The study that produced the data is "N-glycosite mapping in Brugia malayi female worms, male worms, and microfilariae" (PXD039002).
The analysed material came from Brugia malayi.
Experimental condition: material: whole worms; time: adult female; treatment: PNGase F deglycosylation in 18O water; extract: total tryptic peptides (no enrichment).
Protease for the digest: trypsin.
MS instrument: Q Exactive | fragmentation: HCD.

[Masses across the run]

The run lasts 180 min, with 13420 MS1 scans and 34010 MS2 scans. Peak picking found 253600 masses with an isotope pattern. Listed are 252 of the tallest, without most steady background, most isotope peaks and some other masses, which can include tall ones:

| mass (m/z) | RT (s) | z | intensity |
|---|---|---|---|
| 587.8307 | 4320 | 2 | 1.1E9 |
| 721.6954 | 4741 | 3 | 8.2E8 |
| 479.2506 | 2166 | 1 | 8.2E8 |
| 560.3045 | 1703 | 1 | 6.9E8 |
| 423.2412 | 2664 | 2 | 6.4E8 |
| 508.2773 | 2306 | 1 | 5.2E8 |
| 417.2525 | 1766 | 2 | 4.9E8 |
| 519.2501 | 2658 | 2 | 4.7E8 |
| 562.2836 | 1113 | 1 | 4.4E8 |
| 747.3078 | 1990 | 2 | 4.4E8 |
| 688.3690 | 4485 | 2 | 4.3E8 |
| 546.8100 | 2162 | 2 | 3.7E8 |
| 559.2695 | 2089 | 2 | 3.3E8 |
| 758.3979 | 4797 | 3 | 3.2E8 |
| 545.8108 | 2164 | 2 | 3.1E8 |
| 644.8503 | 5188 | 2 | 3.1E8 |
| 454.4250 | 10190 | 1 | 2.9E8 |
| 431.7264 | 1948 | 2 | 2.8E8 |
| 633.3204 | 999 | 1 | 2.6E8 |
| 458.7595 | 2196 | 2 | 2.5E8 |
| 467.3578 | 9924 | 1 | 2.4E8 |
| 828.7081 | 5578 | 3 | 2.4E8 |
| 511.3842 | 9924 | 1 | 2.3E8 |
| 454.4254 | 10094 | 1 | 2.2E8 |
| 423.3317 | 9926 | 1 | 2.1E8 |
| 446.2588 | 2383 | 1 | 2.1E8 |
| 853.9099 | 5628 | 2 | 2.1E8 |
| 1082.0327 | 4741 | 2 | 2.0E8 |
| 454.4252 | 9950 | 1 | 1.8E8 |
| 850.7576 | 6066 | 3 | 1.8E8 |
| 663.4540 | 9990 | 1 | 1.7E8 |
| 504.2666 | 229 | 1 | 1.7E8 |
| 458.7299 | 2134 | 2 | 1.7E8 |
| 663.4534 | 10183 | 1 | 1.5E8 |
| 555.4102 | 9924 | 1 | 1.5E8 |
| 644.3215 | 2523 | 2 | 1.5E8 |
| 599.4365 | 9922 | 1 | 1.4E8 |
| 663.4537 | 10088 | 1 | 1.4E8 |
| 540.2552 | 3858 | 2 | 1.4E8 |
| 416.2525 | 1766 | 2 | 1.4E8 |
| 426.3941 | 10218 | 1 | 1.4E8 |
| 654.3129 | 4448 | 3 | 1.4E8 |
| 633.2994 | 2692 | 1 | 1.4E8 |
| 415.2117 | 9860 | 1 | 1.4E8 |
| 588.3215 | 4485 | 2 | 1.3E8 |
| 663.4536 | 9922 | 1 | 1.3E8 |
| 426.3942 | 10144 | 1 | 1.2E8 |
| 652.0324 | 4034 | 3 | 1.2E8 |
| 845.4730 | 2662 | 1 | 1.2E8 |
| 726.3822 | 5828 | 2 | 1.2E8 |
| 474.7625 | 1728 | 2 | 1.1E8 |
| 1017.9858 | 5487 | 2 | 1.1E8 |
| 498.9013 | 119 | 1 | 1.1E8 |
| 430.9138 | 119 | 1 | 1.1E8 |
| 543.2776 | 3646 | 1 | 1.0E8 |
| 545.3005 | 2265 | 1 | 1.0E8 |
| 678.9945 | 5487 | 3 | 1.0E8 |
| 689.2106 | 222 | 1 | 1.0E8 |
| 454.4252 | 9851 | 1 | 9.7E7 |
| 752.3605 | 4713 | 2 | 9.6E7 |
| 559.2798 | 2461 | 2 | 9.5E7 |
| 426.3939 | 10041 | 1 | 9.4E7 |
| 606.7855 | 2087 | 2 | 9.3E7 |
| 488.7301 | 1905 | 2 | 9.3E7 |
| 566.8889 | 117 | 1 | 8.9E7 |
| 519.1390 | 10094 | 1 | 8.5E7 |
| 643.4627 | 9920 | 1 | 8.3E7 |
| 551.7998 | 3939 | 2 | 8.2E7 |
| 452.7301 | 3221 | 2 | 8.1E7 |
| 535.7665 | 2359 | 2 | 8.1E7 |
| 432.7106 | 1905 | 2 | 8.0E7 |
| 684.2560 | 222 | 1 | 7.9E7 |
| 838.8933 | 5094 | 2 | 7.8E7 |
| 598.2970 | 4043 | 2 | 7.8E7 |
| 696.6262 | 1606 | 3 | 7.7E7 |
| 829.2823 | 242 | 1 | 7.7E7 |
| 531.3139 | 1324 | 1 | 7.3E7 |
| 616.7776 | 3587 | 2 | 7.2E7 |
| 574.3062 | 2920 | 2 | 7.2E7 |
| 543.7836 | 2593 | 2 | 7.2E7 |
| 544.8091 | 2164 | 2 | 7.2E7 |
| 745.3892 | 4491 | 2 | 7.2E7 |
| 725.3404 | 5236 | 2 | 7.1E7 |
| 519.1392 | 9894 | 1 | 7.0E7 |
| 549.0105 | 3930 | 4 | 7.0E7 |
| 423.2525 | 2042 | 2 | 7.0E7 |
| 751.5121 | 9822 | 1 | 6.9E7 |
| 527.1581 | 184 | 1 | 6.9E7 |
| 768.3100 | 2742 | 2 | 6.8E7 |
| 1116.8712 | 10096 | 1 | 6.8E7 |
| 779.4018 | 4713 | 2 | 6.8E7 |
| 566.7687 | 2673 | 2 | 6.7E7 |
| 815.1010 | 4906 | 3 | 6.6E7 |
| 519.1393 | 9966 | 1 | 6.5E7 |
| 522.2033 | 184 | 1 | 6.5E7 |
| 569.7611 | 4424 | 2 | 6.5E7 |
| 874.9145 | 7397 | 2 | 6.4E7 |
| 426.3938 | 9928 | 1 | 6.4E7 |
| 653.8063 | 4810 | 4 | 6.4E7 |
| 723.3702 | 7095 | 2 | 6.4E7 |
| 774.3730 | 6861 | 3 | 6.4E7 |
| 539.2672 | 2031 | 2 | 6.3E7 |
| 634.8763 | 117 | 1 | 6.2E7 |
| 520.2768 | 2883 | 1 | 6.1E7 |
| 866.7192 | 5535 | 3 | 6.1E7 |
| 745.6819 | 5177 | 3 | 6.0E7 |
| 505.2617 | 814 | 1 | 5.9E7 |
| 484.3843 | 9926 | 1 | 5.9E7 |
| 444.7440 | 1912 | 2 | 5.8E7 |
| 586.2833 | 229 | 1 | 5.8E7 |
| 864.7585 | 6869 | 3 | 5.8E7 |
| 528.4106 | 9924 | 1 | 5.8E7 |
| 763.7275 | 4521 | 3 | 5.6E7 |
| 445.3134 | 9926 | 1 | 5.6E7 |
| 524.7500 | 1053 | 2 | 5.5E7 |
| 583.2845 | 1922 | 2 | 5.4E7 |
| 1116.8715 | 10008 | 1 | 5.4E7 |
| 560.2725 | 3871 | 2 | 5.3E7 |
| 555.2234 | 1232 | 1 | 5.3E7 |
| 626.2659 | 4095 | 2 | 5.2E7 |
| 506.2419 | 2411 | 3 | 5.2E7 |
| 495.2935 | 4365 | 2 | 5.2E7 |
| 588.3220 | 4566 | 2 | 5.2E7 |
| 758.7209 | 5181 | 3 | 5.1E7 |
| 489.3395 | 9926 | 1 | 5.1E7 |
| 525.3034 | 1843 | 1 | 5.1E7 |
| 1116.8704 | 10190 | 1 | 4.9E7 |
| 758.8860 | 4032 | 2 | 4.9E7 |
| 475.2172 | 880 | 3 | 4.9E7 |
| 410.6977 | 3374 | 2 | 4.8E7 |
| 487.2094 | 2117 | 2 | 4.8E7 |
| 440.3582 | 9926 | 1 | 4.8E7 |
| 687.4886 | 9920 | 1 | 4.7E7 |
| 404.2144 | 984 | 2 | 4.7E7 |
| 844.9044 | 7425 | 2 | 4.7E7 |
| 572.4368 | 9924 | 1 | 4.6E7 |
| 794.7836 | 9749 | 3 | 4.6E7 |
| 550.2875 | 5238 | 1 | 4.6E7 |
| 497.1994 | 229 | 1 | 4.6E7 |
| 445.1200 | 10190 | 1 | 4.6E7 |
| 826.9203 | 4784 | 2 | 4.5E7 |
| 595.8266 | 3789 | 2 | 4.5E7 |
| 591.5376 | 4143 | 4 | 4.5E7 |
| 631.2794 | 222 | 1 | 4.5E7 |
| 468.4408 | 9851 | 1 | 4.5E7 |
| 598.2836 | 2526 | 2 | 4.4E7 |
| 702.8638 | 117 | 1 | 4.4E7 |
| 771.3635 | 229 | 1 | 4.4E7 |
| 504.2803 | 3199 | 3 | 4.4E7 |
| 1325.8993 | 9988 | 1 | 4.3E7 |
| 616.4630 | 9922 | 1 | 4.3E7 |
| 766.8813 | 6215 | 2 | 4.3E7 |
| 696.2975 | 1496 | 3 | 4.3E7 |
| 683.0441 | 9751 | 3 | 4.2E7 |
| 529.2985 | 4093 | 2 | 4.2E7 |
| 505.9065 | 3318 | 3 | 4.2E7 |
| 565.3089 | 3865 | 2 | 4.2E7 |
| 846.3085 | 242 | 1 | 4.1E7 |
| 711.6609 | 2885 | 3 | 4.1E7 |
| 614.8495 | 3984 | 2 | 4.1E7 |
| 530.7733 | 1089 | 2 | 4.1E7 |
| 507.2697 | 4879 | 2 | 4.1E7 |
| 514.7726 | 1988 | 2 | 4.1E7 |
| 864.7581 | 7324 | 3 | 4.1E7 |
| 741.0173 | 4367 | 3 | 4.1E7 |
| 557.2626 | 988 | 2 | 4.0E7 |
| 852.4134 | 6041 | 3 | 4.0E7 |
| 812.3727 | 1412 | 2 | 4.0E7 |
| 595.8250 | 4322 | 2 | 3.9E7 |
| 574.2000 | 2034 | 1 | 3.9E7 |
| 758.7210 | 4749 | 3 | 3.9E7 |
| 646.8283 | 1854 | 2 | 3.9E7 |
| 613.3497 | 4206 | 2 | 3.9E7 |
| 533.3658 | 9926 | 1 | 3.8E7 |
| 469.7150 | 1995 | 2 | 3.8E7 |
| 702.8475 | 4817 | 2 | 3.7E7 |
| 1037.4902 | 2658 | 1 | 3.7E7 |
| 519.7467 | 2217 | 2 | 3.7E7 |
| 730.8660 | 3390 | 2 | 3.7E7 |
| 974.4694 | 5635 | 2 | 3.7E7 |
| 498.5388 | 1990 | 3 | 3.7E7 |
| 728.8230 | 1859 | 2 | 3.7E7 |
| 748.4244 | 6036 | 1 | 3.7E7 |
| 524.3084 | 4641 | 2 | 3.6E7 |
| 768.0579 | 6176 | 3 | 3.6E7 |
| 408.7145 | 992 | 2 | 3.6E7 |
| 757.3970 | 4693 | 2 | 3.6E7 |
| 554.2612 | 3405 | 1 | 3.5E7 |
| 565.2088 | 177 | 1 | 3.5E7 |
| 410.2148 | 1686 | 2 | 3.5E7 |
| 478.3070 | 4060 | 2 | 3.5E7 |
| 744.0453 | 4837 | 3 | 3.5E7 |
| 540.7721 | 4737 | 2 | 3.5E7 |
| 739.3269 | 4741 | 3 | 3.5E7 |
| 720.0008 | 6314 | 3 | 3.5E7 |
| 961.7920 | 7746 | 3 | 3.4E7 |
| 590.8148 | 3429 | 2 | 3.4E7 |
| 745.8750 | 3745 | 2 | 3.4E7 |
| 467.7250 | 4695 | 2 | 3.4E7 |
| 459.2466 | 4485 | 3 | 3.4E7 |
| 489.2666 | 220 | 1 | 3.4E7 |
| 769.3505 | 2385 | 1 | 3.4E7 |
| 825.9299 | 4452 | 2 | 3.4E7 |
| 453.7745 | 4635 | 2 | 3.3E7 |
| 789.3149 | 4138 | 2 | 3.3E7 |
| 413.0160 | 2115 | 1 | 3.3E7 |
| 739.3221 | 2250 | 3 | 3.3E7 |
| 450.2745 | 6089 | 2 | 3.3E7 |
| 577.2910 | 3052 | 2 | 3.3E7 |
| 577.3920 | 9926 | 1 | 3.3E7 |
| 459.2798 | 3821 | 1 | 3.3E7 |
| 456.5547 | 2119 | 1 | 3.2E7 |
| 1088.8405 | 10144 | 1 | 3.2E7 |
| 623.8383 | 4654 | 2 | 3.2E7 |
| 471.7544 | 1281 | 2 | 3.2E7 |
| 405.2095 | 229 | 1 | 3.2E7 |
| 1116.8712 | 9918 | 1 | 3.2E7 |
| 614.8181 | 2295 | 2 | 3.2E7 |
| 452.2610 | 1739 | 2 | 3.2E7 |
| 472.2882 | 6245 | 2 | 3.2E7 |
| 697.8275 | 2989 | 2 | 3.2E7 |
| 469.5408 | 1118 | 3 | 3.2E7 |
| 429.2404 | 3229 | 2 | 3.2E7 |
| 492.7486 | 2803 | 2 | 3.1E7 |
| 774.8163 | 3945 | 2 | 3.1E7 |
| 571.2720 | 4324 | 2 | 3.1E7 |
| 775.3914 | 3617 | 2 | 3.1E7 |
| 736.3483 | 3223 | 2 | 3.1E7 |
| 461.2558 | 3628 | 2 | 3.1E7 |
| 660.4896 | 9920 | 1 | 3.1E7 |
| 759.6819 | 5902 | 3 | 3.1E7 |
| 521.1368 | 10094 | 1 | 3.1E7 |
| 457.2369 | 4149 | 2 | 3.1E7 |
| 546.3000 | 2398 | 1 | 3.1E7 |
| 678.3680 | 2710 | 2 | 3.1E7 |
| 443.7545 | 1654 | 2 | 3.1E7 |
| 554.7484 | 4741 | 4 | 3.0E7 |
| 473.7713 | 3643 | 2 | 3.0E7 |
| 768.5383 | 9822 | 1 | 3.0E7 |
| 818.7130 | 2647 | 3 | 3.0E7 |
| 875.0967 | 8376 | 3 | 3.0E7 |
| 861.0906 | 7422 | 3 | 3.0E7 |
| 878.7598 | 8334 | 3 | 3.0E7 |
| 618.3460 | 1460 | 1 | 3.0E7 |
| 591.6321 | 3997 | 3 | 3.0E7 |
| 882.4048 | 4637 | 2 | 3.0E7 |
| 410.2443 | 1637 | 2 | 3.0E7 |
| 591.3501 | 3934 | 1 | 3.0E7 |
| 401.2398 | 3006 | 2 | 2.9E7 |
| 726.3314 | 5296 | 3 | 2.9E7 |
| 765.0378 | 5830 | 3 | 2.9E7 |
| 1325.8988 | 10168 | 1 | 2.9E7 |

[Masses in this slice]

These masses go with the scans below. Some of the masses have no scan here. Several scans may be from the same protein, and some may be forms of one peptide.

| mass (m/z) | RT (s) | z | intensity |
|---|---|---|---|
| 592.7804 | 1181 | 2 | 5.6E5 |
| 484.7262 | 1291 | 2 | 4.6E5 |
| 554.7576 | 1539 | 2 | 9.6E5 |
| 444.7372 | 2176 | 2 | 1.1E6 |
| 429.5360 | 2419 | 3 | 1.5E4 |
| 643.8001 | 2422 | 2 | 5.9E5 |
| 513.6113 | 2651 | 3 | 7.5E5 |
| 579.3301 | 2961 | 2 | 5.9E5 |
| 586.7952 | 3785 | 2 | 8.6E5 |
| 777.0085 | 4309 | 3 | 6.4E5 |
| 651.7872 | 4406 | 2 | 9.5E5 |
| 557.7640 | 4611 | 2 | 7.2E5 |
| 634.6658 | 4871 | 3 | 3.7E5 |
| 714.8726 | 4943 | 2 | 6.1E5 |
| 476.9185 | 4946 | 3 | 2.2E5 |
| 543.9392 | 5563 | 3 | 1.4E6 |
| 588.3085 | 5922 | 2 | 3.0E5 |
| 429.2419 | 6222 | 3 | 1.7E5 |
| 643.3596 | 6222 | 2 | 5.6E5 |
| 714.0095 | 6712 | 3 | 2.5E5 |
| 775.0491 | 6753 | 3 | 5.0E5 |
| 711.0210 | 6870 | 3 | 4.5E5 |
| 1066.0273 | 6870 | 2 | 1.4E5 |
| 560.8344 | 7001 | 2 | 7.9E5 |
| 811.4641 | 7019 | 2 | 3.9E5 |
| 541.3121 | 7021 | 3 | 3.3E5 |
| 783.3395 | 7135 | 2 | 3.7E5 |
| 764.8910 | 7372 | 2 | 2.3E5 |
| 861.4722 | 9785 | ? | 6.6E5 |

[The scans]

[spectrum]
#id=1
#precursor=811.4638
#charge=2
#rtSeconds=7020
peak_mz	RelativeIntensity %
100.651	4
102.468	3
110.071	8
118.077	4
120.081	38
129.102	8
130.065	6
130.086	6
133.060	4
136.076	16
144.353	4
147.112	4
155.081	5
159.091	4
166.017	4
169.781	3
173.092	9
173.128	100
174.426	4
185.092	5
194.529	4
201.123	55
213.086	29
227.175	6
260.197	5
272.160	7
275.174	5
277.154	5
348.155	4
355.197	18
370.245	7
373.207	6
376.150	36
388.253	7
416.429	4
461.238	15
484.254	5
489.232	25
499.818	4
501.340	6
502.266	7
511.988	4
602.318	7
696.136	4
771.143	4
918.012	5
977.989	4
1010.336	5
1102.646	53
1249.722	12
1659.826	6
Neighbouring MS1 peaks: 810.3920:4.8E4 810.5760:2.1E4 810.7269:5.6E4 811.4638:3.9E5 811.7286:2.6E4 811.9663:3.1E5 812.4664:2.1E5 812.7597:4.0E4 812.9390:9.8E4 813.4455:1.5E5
Marked peaks:
- y1 +K, 147.112
- y2 +L, 260.197
- y3 +Q, 388.253
- y4 +I, 501.340
- y9, 1102.646
- y10 +F, 1249.722
- b2 +SI, 201.123
- b3 +A, 272.160
- b4 +T, 373.207
- y1-H2O, 129.102
- y1-NH3, 130.086
- y3-H2O, 370.245
- b4-H2O, 355.197
- b5-H2O, 502.266
- a2, 173.128
- int(AT-H2O), 155.081
- int(AT), 173.092
- int(PD-CO), 185.092
- int(PD), 213.086
- int(LI), 227.175
- int(YL), 277.154
- int(PDY), 376.150
- int(PDYL), 489.232
- int(PDYLI), 602.318
- imm F, 120.081
- imm Y, 136.076
Candidate: SIATFPDYLIIQLK
Est. probability: 0.99

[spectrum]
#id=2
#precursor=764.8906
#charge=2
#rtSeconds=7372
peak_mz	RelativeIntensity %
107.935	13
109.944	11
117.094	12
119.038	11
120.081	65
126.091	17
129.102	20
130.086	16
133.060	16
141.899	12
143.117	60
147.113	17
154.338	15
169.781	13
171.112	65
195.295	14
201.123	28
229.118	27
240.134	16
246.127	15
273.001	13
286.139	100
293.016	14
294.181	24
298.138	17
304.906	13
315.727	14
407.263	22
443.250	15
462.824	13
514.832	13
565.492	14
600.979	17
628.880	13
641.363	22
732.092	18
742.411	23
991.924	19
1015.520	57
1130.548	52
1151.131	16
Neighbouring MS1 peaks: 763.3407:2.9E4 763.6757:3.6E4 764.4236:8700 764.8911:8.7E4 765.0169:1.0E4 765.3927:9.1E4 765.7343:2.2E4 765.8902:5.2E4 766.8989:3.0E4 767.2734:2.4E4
Marked peaks:
- y1 +K, 147.113
- y2 +F, 294.181
- y3 +L, 407.263
- y5 +SF, 641.363
- y6 +T, 742.411
- y8 +C(cam)L, 1015.520
- y9 +D, 1130.548
- b2 +VA, 171.112
- b3 +D, 286.139
- y1-H2O, 129.102
- y1-NH3, 130.086
- a2, 143.117
- int(DL-CO), 201.123
- int(DL), 229.118
- imm F, 120.081
Candidate: VADLDC(cam)LTSFLFK
Est. probability: 0.99

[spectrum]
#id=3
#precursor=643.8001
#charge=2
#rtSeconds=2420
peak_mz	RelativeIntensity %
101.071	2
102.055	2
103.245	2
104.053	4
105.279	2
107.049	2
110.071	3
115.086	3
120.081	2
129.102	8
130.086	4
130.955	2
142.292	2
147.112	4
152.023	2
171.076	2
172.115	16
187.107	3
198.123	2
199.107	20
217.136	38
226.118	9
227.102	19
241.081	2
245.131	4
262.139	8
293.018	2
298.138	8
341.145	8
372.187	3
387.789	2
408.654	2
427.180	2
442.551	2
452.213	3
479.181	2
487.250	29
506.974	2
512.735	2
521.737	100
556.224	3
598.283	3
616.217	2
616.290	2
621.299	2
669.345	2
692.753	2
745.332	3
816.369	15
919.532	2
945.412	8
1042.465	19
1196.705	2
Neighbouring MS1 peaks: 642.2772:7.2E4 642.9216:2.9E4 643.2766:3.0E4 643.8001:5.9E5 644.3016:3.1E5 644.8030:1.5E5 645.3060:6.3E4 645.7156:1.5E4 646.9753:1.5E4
Marked peaks:
- y1 +K, 147.112
- y2 +D, 262.139
- y4 +PQ, 487.250
- y5 +E, 616.290
- y6 +E, 745.332
- y7 +A, 816.369
- y8 +E, 945.412
- y9 +P, 1042.465
- y9^2, 521.737
- b2 +ML, 245.131
- y1-H2O, 129.102
- y1-NH3, 130.086
- y3-H2O, 372.187
- y5-H2O, 598.283
- y9-H2O^2, 512.735
- a2, 217.136
- int(PQ-CO), 198.123
- int(PE-CO), 199.107
- int(PQ), 226.118
- int(PE), 227.102
- int(PEA), 298.138
- int(PQD), 341.145
- int(PEAE), 427.180
- int(PEAEE), 556.224
- imm Q, 101.071
- imm E, 102.055
- imm M, 104.053
Candidate: MLPEAEEPQDK
Est. probability: 0.99

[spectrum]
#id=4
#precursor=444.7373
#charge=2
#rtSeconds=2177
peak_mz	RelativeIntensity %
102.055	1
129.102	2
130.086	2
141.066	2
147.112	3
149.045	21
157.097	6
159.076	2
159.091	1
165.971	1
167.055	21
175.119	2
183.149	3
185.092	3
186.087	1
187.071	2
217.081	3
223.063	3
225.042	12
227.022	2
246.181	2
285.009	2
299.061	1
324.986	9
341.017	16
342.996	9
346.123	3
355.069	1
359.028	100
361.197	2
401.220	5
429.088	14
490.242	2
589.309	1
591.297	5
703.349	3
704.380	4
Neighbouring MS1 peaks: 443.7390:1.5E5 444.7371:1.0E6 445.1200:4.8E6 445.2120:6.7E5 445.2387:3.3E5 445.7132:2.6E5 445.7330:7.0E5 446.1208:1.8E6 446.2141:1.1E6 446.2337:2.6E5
Marked peaks:
- y1 +K, 147.112
- y2 +V, 246.181
- y5 +TDE, 591.297
- y6 +I, 704.380
- y7^2 +P, 401.220
- b2 +SP, 185.092
- y1-H2O, 129.102
- y1-NH3, 130.086
- a2, 157.097
- imm E, 102.055
Candidate: SPITDEVK
Est. probability: 0.90

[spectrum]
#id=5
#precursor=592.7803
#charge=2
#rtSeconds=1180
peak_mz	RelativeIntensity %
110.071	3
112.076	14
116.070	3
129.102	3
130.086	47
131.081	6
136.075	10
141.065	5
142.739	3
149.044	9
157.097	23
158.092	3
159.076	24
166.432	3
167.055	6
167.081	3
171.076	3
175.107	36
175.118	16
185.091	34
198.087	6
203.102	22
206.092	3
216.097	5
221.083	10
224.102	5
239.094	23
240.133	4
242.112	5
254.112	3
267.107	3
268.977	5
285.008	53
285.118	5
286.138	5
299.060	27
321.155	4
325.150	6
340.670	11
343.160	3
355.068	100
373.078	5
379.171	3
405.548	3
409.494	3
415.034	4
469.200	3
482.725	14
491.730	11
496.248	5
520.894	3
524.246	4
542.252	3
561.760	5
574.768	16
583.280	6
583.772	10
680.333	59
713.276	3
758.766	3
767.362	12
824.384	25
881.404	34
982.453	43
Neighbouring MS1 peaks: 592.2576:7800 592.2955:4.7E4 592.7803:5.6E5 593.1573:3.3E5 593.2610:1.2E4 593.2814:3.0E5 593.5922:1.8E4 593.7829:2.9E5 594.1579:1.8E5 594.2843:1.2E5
Marked peaks:
- y1 +R, 175.118
- y4 +GTY, 496.248
- y5 +S, 583.280
- y6 +P, 680.333
- y6^2, 340.670
- y7 +S, 767.362
- y8 +G, 824.384
- y9 +G, 881.404
- y10 +T, 982.453
- y10^2, 491.730
- y11^2 +T, 542.252
- b2 +TT, 203.102
- y1-NH3, 158.092
- y2-NH3, 321.155
- y10-H2O^2, 482.725
- b2-H2O, 185.091
- b3-H2O, 286.138
- b4-H2O, 343.160
- a2, 175.107
- p-H2O^2, 583.772
- int(TG-CO), 131.081
- int(TG-H2O), 141.065
- int(TG), 159.076
- int(TGG-H2O), 198.087
- int(TGG), 216.097
- int(GSP-H2O), 224.102
- int(GSP), 242.112
- imm Y, 136.075
Candidate: TTTGGSPSGTYR
Est. probability: 0.99

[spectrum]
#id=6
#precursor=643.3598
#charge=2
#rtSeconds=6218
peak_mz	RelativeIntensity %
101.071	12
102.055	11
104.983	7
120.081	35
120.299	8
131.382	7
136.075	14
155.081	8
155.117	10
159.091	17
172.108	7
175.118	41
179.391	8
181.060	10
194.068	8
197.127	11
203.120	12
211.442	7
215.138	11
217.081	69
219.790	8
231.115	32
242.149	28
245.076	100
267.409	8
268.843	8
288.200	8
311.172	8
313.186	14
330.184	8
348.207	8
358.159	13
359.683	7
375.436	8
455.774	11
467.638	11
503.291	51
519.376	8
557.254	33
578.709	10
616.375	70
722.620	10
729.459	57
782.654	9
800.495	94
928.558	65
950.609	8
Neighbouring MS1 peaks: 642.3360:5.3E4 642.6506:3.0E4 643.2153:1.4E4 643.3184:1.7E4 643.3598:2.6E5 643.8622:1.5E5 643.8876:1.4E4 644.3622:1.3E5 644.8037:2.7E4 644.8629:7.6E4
Marked peaks:
- y1 +R, 175.118
- y2 +L, 288.200
- y4 +TN, 503.291
- y5 +L, 616.375
- y6 +I, 729.459
- y7 +A, 800.495
- y8 +Q, 928.558
- b2 +DE, 245.076
- b3 +I, 358.159
- b5 +QA, 557.254
- y8-H2O^2, 455.774
- a2, 217.081
- int(LT-H2O), 197.127
- int(LT), 215.138
- int(IQ), 242.149
- int(IQA), 313.186
- imm Q, 101.071
- imm E, 102.055
Candidate: DEIQAILTNLR
Est. probability: 0.99

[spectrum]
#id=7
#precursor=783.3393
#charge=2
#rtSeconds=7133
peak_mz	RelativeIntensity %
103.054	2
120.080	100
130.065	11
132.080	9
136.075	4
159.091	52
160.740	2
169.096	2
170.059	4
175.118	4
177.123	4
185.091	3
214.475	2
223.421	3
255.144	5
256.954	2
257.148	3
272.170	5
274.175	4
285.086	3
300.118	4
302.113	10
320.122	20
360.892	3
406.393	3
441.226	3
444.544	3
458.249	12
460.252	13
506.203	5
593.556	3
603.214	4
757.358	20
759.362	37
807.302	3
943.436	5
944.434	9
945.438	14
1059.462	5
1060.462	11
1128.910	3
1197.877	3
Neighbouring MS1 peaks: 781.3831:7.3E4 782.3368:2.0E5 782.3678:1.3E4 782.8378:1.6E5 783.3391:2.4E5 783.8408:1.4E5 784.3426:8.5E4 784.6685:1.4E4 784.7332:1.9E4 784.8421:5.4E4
Marked peaks:
- y1 +R, 175.118
- y2 +P, 272.170
- y3 +W, 458.249
- y6 +PSD, 757.358
- y7 +W, 943.436
- b3 +DGF, 320.122
- b4 +W, 506.203
- b6 +DW, 807.302
- y2-NH3, 255.144
- y3-NH3, 441.226
- b3-H2O, 302.113
- b5-H2O, 603.214
- int(PS), 185.091
- int(PSD), 300.118
- imm F, 120.080
- imm W, 159.091
- y7+i, 944.434
- y7+2i, 945.438
Candidate: DGFWDWPSDWPR as its M+2 isotope
Est. probability: 0.99

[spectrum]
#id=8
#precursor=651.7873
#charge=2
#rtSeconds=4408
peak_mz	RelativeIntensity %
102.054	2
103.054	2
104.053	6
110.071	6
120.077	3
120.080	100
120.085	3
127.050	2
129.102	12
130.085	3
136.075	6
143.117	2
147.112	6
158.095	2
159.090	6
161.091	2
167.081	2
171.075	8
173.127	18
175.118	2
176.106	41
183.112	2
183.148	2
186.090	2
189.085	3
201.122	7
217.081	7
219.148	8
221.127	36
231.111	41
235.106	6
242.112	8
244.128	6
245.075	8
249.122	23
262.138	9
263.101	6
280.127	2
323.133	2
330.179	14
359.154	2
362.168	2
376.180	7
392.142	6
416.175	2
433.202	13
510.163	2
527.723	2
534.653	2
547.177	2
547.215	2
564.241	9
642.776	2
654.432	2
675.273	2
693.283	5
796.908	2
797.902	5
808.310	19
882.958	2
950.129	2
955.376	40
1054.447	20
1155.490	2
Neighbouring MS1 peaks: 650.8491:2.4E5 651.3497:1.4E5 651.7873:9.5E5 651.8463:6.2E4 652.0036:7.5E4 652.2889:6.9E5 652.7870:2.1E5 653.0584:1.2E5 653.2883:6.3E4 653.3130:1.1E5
Marked peaks:
- y1 +K, 147.112
- y2 +D, 262.138
- y3 +N, 376.180
- y4 +G, 433.202
- y5 +M, 564.241
- y6 +E, 693.283
- y7 +D, 808.310
- y8 +F, 955.376
- y9 +V, 1054.447
- y9^2, 527.723
- y10 +T, 1155.490
- b2 +FT, 249.122
- y1-H2O, 129.102
- y1-NH3, 130.085
- y2-H2O, 244.128
- y3-NH3, 359.154
- y4-NH3, 416.175
- y5-NH3, 547.215
- y6-H2O, 675.273
- b2-H2O, 231.111
- b3-H2O, 330.179
- a2, 221.127
- p-H2O^2, 642.776
- int(TV-CO), 173.127
- int(TV-H2O), 183.112
- int(TV), 201.122
- int(DE-CO), 217.081
- int(FD-CO), 235.106
- int(DE), 245.075
- int(FD), 263.101
- int(VFD), 362.168
- int(FDE), 392.142
- imm E, 102.054
- imm M, 104.053
- imm F, 120.080
Candidate: FTVFDEMGNDK
Est. probability: 0.99

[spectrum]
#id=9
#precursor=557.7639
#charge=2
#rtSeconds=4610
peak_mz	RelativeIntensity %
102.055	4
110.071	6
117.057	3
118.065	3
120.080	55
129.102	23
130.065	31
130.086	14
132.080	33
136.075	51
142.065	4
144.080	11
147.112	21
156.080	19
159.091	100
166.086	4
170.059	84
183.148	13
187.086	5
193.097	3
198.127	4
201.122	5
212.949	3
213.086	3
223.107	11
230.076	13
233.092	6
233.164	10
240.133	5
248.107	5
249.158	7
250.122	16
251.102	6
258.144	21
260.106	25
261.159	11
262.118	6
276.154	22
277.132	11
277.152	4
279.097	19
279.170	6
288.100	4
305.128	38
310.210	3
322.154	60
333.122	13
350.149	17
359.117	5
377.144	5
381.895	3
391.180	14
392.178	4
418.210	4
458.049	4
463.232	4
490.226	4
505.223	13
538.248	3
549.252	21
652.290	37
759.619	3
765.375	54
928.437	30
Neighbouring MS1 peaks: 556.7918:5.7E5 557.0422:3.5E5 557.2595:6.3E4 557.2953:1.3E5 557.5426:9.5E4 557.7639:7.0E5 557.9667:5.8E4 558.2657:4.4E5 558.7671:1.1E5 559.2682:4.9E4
Marked peaks:
- y1 +K, 147.112
- y2 +E, 276.154
- y3 +D, 391.180
- y4 +N, 505.223
- y5 +F, 652.290
- y6 +L, 765.375
- y7 +Y, 928.437
- b2 +WY, 350.149
- b3 +L, 463.232
- y1-H2O, 129.102
- y1-NH3, 130.086
- y2-H2O, 258.144
- a2, 322.154
- p-NH3^2, 549.252
- int(ND), 230.076
- int(LF-CO), 233.164
- int(YL-CO), 249.158
- int(LF), 261.159
- int(FN), 262.118
- int(YL), 277.152
- int(NDE), 359.117
- int(FND), 377.144
- int(LFND), 490.226
- imm E, 102.055
- imm F, 120.080
- imm Y, 136.075
- imm W, 159.091
Candidate: WYLFNDEK
Est. probability: 0.99

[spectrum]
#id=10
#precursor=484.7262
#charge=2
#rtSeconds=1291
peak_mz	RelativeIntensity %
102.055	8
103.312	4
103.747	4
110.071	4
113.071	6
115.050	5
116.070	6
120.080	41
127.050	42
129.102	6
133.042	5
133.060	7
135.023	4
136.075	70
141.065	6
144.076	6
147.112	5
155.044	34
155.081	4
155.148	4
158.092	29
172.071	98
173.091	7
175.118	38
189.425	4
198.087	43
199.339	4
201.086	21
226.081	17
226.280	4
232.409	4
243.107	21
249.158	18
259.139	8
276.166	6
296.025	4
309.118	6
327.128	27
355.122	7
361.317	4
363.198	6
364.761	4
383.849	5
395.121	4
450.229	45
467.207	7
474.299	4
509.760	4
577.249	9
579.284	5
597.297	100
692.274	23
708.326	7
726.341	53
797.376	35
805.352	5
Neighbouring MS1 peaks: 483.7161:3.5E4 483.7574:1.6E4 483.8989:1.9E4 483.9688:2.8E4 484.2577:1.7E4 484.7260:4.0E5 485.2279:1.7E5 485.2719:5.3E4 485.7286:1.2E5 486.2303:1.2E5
Marked peaks:
- y1 +R, 175.118
- y2 +T, 276.166
- y3 +S, 363.198
- y4 +S, 450.229
- y5 +F, 597.297
- y6 +E, 726.341
- y7 +A, 797.376
- b2 +GN, 172.071
- b3 +A, 243.107
- y1-NH3, 158.092
- y2-NH3, 259.139
- y5-H2O, 579.284
- y6-H2O, 708.326
- b2-NH3, 155.044
- b3-NH3, 226.081
- b4-NH3, 355.122
- a2, 144.076
- int(AE-CO), 173.091
- int(AE), 201.086
- imm E, 102.055
- imm F, 120.080
Candidate: GNAEFSSTR
Est. probability: 0.99

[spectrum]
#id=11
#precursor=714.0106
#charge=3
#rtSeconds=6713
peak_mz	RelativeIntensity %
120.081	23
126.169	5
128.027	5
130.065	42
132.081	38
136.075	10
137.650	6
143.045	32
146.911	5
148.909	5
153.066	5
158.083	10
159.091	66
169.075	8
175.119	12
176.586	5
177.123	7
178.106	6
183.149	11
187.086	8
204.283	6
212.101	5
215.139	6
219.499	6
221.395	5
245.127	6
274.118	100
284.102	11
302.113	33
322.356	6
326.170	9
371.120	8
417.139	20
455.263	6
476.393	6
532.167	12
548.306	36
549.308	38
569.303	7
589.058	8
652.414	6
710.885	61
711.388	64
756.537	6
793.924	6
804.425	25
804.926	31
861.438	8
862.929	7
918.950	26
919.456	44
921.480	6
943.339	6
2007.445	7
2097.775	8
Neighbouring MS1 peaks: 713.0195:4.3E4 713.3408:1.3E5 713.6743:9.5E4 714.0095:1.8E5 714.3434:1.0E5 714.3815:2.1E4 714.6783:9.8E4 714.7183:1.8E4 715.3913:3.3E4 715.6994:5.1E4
Marked peaks:
- y1 +R, 175.119
- y8^2, 455.263
- y9^2 +W, 548.306
- y12^2 +PLD, 710.885
- y14^2 +DW, 861.438
- y15^2 +D, 918.950
- b2 +DW, 302.113
- b3 +D, 417.139
- b4 +D, 532.167
- b2-H2O, 284.102
- a2, 274.118
- int(PLD), 326.170
- imm W, 159.091
- y12^2+i, 711.388
- y15^2+i, 919.456
Candidate: DWDDWPLDWPRPGEVVR as its M+2 isotope
Est. probability: 0.90

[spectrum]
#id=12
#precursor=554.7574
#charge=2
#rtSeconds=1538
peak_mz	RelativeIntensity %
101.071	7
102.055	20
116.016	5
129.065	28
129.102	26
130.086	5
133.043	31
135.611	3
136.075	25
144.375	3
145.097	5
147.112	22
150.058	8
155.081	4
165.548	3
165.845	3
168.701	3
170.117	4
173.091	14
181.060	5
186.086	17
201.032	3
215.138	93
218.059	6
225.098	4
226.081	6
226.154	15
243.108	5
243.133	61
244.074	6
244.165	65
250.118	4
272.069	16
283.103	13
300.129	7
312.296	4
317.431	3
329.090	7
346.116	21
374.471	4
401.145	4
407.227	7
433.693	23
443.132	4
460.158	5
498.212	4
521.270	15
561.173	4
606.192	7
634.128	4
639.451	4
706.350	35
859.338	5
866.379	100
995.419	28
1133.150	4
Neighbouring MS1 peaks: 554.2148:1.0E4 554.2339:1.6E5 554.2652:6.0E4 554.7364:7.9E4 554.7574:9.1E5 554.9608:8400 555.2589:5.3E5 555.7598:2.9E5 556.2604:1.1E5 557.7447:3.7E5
Marked peaks:
- y1 +K, 147.112
- y2 +P, 244.165
- y3 +Y, 407.227
- y4 +N, 521.270
- y6 +GQ, 706.350
- y7 +C(cam), 866.379
- y7^2, 433.693
- y8 +E, 995.419
- y8^2, 498.212
- b2 +IE, 243.133
- y1-H2O, 129.102
- y1-NH3, 130.086
- y2-H2O, 226.154
- a2, 215.138
- int(GQ), 186.086
- int(C(cam)G), 218.059
- int(QN), 243.108
- int(GQN), 300.129
- int(C(cam)GQ), 346.116
- int(C(cam)GQN), 460.158
- imm Q, 101.071
- imm E, 102.055
- imm C(cam), 133.043
- imm Y, 136.075
Candidate: IEC(cam)GQNYPK
Est. probability: 0.99

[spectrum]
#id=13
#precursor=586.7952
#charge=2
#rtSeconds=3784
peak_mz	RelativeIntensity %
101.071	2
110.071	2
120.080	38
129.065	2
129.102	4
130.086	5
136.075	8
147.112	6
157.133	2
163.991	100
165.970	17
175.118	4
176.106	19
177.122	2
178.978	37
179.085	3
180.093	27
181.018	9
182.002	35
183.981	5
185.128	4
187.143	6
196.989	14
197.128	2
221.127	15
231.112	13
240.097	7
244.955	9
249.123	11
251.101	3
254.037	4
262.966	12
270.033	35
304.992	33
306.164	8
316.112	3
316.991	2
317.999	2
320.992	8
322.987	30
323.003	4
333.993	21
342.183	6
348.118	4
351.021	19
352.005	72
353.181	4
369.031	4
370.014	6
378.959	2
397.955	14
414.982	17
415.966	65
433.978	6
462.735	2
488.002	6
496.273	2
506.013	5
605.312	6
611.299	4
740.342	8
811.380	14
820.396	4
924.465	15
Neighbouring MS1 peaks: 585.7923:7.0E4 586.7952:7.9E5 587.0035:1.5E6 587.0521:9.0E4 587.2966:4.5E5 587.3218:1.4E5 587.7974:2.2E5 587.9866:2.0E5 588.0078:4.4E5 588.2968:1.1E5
Marked peaks:
- y1 +K, 147.112
- y4 +YSV, 496.273
- y5 +D, 611.299
- y6 +E, 740.342
- y7 +A, 811.380
- y8 +L, 924.465
- y8^2, 462.735
- b2 +FT, 249.123
- y1-H2O, 129.102
- y1-NH3, 130.086
- b2-H2O, 231.112
- a2, 221.127
- imm F, 120.080
- imm Y, 136.075
Candidate: FTLAEDYSVK
Est. probability: 0.99

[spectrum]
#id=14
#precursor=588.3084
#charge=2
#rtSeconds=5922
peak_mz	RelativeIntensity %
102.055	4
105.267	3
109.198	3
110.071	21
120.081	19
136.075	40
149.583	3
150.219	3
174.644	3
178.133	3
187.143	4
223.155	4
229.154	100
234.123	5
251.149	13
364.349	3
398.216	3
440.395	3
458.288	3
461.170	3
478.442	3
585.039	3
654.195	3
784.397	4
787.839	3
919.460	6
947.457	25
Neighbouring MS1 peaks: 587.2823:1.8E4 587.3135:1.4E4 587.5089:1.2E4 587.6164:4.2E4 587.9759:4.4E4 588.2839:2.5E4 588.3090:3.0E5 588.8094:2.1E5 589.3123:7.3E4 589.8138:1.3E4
Marked peaks:
- y2 +PL, 229.154
- b2 +LH, 251.149
- b3 +F, 398.216
- b7, 784.397
- b8 +Y, 947.457
- a2, 223.155
- a8, 919.460
- imm H, 110.071
- imm F, 120.081
- imm Y, 136.075
Candidate: LHFDLTGYPL
Est. probability: 0.65

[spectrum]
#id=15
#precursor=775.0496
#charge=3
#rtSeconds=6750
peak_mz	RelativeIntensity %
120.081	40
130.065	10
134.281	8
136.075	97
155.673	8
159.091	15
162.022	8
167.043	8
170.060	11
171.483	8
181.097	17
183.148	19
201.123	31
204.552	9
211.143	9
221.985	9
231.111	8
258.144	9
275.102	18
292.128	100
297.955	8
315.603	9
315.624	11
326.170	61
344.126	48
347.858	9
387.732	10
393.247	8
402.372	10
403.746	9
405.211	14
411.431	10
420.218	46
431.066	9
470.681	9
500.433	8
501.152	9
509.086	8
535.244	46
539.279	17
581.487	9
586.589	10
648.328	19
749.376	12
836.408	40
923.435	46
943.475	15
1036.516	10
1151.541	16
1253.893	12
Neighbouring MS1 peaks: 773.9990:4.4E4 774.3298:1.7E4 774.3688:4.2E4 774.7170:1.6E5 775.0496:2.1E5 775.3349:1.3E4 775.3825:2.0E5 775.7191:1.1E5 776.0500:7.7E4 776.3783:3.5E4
Marked peaks:
- y4, 420.218
- y5 +D, 535.244
- y6 +I, 648.328
- y7 +T, 749.376
- y8 +S, 836.408
- y9 +S, 923.435
- y10 +I, 1036.516
- y11 +D, 1151.541
- b2 +YQ, 292.128
- b3 +L, 405.211
- b8, 943.475
- b2-NH3, 275.102
- int(LP-CO), 183.148
- int(IS), 201.123
- int(LP), 211.143
- int(PLD), 326.170
- int(PMD), 344.126
- int(PLDVN), 539.279
- imm Y, 136.075
Candidate: YQLPLDVNPMDISSTIDSTGR as its M+1 isotope
Est. probability: 0.99

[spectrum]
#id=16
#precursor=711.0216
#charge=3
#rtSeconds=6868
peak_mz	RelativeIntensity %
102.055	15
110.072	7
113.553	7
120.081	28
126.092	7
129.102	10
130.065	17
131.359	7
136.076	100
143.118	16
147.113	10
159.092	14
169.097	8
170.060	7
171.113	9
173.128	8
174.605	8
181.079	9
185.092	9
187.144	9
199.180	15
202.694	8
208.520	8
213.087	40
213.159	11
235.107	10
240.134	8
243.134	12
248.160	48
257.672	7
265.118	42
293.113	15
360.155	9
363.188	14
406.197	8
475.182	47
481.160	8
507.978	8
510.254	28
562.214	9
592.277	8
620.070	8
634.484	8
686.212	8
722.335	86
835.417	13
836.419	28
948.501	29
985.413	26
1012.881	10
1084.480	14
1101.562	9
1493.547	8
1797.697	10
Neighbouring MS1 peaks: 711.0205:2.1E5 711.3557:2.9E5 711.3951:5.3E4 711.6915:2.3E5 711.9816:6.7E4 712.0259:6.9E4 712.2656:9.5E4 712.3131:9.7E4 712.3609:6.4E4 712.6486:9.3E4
Marked peaks:
- y1 +K, 147.113
- y2 +T, 248.160
- y3 +D, 363.188
- y4 +F, 510.254
- y6 +PD, 722.335
- y7 +L, 835.417
- y8 +L, 948.501
- b2 +YE, 293.113
- b3 +I, 406.197
- b8, 985.413
- b9 +V, 1084.480
- y1-H2O, 129.102
- a2, 265.118
- int(AV-CO), 143.118
- int(AV), 171.113
- int(PD-CO), 185.092
- int(PD), 213.087
- int(VL), 213.159
- int(YA), 235.107
- int(EI), 243.134
- int(PDF), 360.155
- int(PDFD), 475.182
- imm E, 102.055
- imm F, 120.081
- imm Y, 136.076
Candidate: YEIESEYAVVLLPDFDTK
Est. probability: 0.99

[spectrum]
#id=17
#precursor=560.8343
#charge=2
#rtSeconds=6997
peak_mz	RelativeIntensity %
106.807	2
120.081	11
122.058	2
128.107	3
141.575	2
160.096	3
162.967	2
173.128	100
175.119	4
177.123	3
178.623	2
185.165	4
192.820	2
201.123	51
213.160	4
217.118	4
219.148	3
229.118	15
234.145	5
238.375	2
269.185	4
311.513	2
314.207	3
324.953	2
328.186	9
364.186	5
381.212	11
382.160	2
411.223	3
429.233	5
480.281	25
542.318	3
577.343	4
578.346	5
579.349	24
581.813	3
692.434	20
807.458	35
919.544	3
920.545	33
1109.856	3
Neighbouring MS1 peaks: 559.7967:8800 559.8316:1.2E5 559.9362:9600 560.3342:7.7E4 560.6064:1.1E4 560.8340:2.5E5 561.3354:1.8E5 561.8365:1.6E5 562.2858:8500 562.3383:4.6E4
Marked peaks: none made
Candidate: unknown

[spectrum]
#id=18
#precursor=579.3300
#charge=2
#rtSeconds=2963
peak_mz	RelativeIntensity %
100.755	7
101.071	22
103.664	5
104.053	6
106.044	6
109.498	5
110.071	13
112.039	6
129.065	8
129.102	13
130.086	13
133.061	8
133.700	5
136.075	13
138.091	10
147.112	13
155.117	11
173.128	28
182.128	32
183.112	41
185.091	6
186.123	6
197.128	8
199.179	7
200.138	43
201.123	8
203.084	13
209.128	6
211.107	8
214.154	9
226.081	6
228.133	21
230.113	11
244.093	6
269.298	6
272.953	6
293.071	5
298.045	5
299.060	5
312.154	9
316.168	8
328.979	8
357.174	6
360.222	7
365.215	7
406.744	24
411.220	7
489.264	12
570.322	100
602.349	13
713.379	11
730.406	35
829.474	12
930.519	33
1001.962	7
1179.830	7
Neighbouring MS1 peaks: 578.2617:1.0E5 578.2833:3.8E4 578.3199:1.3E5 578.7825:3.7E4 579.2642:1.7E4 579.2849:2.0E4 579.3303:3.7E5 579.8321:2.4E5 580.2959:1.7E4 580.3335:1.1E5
Marked peaks:
- y1 +K, 147.112
- y3 +NV, 360.222
- y4 +E, 489.264
- y5 +I, 602.349
- y6 +Q, 730.406
- y7 +V, 829.474
- y8 +T, 930.519
- b2 +QV, 228.133
- y1-H2O, 129.102
- y1-NH3, 130.086
- y6-NH3, 713.379
- b2-NH3, 211.107
- b3-NH3, 312.154
- b4-NH3, 411.220
- a1, 101.071
- a2, 200.138
- p-H2O^2, 570.322
- int(VT-CO), 173.128
- int(VT-H2O), 183.112
- int(VT), 201.123
- int(EN-H2O), 226.081
- int(EN), 244.093
- int(IEN), 357.174
Candidate: QVTVQIENVK
Est. probability: 0.99

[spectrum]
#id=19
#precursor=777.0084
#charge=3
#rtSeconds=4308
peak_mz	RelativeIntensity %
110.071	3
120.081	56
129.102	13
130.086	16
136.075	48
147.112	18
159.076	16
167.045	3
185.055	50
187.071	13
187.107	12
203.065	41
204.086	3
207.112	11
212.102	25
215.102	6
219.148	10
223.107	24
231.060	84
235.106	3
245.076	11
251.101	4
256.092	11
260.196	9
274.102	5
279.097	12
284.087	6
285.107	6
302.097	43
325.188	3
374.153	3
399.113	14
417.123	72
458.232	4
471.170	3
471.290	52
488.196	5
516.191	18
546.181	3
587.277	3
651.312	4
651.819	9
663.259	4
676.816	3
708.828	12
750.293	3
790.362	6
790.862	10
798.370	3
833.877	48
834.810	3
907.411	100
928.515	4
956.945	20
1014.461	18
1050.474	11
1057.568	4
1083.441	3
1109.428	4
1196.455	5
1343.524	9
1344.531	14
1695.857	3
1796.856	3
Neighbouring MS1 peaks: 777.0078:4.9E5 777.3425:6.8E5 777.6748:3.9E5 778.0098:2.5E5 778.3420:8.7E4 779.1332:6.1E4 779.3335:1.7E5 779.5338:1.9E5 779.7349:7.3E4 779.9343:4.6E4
Marked peaks:
- y1 +K, 147.112
- y2 +L, 260.196
- y4 +PN, 471.290
- y8, 928.515
- y9 +E, 1057.568
- y11^2 +ED, 651.312
- y12^2 +D, 708.828
- y13^2 +Y, 790.362
- y14^2 +S, 833.877
- y15^2 +F, 907.411
- y16^2 +V, 956.945
- y17^2 +D, 1014.461
- b2 +DD, 231.060
- b3 +A, 302.097
- b4 +D, 417.123
- b5 +V, 516.191
- b6 +F, 663.259
- b7 +S, 750.293
- y1-H2O, 129.102
- y1-NH3, 130.086
- b3-H2O, 284.087
- b4-H2O, 399.113
- b19-NH3^2, 1083.441
- a2, 203.065
- a3, 274.102
- a5, 488.196
- int(DA-CO), 159.076
- int(DA), 187.071
- int(SV), 187.107
- int(FS-CO), 207.112
- int(PN), 212.102
- int(DV), 215.102
- int(SY-CO), 223.107
- int(FS), 235.106
- int(DE), 245.076
- int(SY), 251.101
- int(YD), 279.097
- int(PNL), 325.188
- int(SVRD), 458.232
- imm F, 120.081
- imm Y, 136.075
- y13^2+i, 790.862
Candidate: DDADVFSYDEDESVRDPNLK
Est. probability: 0.99

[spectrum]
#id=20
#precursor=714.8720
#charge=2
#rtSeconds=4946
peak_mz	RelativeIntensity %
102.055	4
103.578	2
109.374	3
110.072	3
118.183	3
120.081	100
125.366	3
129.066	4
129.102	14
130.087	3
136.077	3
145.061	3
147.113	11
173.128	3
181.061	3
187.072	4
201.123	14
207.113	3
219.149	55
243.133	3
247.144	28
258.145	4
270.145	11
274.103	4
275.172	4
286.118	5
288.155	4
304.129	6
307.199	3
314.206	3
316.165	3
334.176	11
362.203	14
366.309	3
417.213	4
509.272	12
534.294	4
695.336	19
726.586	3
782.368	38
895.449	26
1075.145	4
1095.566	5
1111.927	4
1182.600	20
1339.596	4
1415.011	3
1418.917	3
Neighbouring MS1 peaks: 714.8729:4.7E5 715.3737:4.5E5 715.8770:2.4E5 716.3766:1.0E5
Marked peaks:
- y1 +K, 147.113
- y2 +Q, 275.172
- y3 +S, 362.203
- y4 +F, 509.272
- y6 +GE, 695.336
- y7 +S, 782.368
- y8 +L, 895.449
- y10 +SL, 1095.566
- y11 +S, 1182.600
- b2 +VF, 247.144
- b3 +S, 334.176
- b5 +SL, 534.294
- y1-H2O, 129.102
- y1-NH3, 130.087
- y2-NH3, 258.145
- b3-H2O, 316.165
- a2, 219.149
- int(SG), 145.061
- int(SL-CO), 173.128
- int(GE), 187.072
- int(SL), 201.123
- int(SSL-H2O), 270.145
- int(SGE), 274.103
- int(SSL), 288.155
- int(SLL), 314.206
- imm E, 102.055
- imm F, 120.081
Candidate: VFSSLLSGEFSQK
Est. probability: 0.99

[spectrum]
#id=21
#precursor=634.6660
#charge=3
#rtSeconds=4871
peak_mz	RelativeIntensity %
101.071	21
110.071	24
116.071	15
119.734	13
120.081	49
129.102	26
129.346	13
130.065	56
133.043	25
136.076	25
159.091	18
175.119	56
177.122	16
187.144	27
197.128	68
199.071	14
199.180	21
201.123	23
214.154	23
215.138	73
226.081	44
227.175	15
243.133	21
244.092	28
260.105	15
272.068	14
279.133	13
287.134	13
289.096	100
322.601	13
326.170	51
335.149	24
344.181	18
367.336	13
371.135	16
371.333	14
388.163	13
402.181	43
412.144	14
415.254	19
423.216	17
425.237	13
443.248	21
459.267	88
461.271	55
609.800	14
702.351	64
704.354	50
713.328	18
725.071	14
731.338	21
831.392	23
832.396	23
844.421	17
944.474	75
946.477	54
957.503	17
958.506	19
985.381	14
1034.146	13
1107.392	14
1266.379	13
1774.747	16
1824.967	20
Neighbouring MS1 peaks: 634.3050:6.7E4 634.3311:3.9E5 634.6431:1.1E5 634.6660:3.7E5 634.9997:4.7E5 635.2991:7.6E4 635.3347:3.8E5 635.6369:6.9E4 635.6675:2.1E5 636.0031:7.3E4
Marked peaks:
- y1 +R, 175.119
- y4 +GVQ, 459.267
- y6 +NE, 702.351
- y7 +E, 831.392
- y8 +I, 944.474
- b2 +LT, 215.138
- b3 +E, 344.181
- b4 +V, 443.248
- b6 +C(cam)Q, 731.338
- b7 +I, 844.421
- b8 +I, 957.503
- b2-H2O, 197.128
- b3-H2O, 326.170
- b4-H2O, 425.237
- b6-H2O, 713.328
- a2, 187.144
- a4, 415.254
- int(VC(cam)Q), 388.163
- int(C(cam)QI), 402.181
- imm Q, 101.071
- imm C(cam), 133.043
- y7+i, 832.396
- b8+i, 958.506
Candidate: LTEVC(cam)QIIIENEGVQR as its M+1 isotope
Est. probability: 0.99

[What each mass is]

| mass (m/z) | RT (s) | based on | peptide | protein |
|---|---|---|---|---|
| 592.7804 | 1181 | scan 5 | TTTGGSPSGTYR | Bma-hsp-43 |
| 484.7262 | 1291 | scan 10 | GNAEFSSTR | Bma-usp-5 |
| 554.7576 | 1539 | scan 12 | IEC(cam)GQNYPK | bma-uev-1 |
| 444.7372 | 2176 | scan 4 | SPITDEVK | Bma-usp-5 |
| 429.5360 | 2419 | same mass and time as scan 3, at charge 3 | MLPEAEEPQDK | Bma-usp-5 |
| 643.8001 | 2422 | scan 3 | MLPEAEEPQDK | Bma-usp-5 |
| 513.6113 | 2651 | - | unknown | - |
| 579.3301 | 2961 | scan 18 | QVTVQIENVK | IgGFc-binding protein N-terminal domain-containing protein (A0A4E9EZQ4) |
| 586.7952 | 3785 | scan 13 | FTLAEDYSVK | Bma-usp-5 |
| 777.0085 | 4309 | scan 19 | DDADVFSYDEDESVRDPNLK | Bma-usp-5 |
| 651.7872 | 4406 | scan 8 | FTVFDEMGNDK | IgGFc-binding protein N-terminal domain-containing protein (A0A4E9EZQ4) |
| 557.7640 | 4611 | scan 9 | WYLFNDEK | Bma-usp-5 |
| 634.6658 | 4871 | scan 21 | LTEVC(cam)QIIIENEGVQR as its M+1 isotope | Bma-usp-5 |
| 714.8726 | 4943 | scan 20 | VFSSLLSGEFSQK | Bma-usp-5 |
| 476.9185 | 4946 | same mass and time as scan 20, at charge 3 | VFSSLLSGEFSQK | Bma-usp-5 |
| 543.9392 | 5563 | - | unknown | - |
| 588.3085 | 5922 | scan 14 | LHFDLTGYPL (uncertain) | Bma-usp-5, if the peptide is right |
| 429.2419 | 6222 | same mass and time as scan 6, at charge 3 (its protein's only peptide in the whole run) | DEIQAILTNLR | bma-rpl-36 (rests on one peptide) |
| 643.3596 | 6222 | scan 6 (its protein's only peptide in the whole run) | DEIQAILTNLR | bma-rpl-36 (rests on one peptide) |
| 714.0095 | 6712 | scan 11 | DWDDWPLDWPRPGEVVR as its M+2 isotope | Bma-hsp-43 |
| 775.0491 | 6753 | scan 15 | YQLPLDVNPMDISSTIDSTGR as its M+1 isotope | Bma-hsp-43 |
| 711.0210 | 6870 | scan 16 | YEIESEYAVVLLPDFDTK | Bma-usp-5 |
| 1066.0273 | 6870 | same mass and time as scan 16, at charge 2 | YEIESEYAVVLLPDFDTK | Bma-usp-5 |
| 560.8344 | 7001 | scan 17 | unknown | - |
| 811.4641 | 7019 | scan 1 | SIATFPDYLIIQLK | Bma-usp-5 |
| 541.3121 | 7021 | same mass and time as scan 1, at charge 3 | SIATFPDYLIIQLK | Bma-usp-5 |
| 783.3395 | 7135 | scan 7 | DGFWDWPSDWPR as its M+2 isotope | Bma-hsp-43 |
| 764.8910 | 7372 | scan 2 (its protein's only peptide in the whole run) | VADLDC(cam)LTSFLFK | bma-sec-24.1 (rests on one peptide) |
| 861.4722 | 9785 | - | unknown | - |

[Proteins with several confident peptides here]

- Scans 1, 3, 4, 9, 10, 13, 16, 19, 20 and 21: 10 peptides of Ubiquitin carboxyl-terminal hydrolase (Bma-usp-5, A0A4E9FFI6). These scans cover residues 93-103, 121-138, 148-163, 264-283, 390-402, 421-429, 530-537, 544-557, 559-568 and 769-776 of its 806 residues. Scan 14 may belong here too.
- Scans 5, 7, 11 and 15: 4 peptides of BMA-HSP-43, isoform a (Bma-hsp-43, A0A1P6CGY2). These scans cover residues 30-46, 55-66, 167-187 and 258-269 of its 357 residues.
- Scans 8 and 18: 2 peptides of IgGFc-binding protein N-terminal domain-containing protein (Bm18072, A0A4E9EZQ4). These scans cover residues 51-60 and 286-296 of its 479 residues.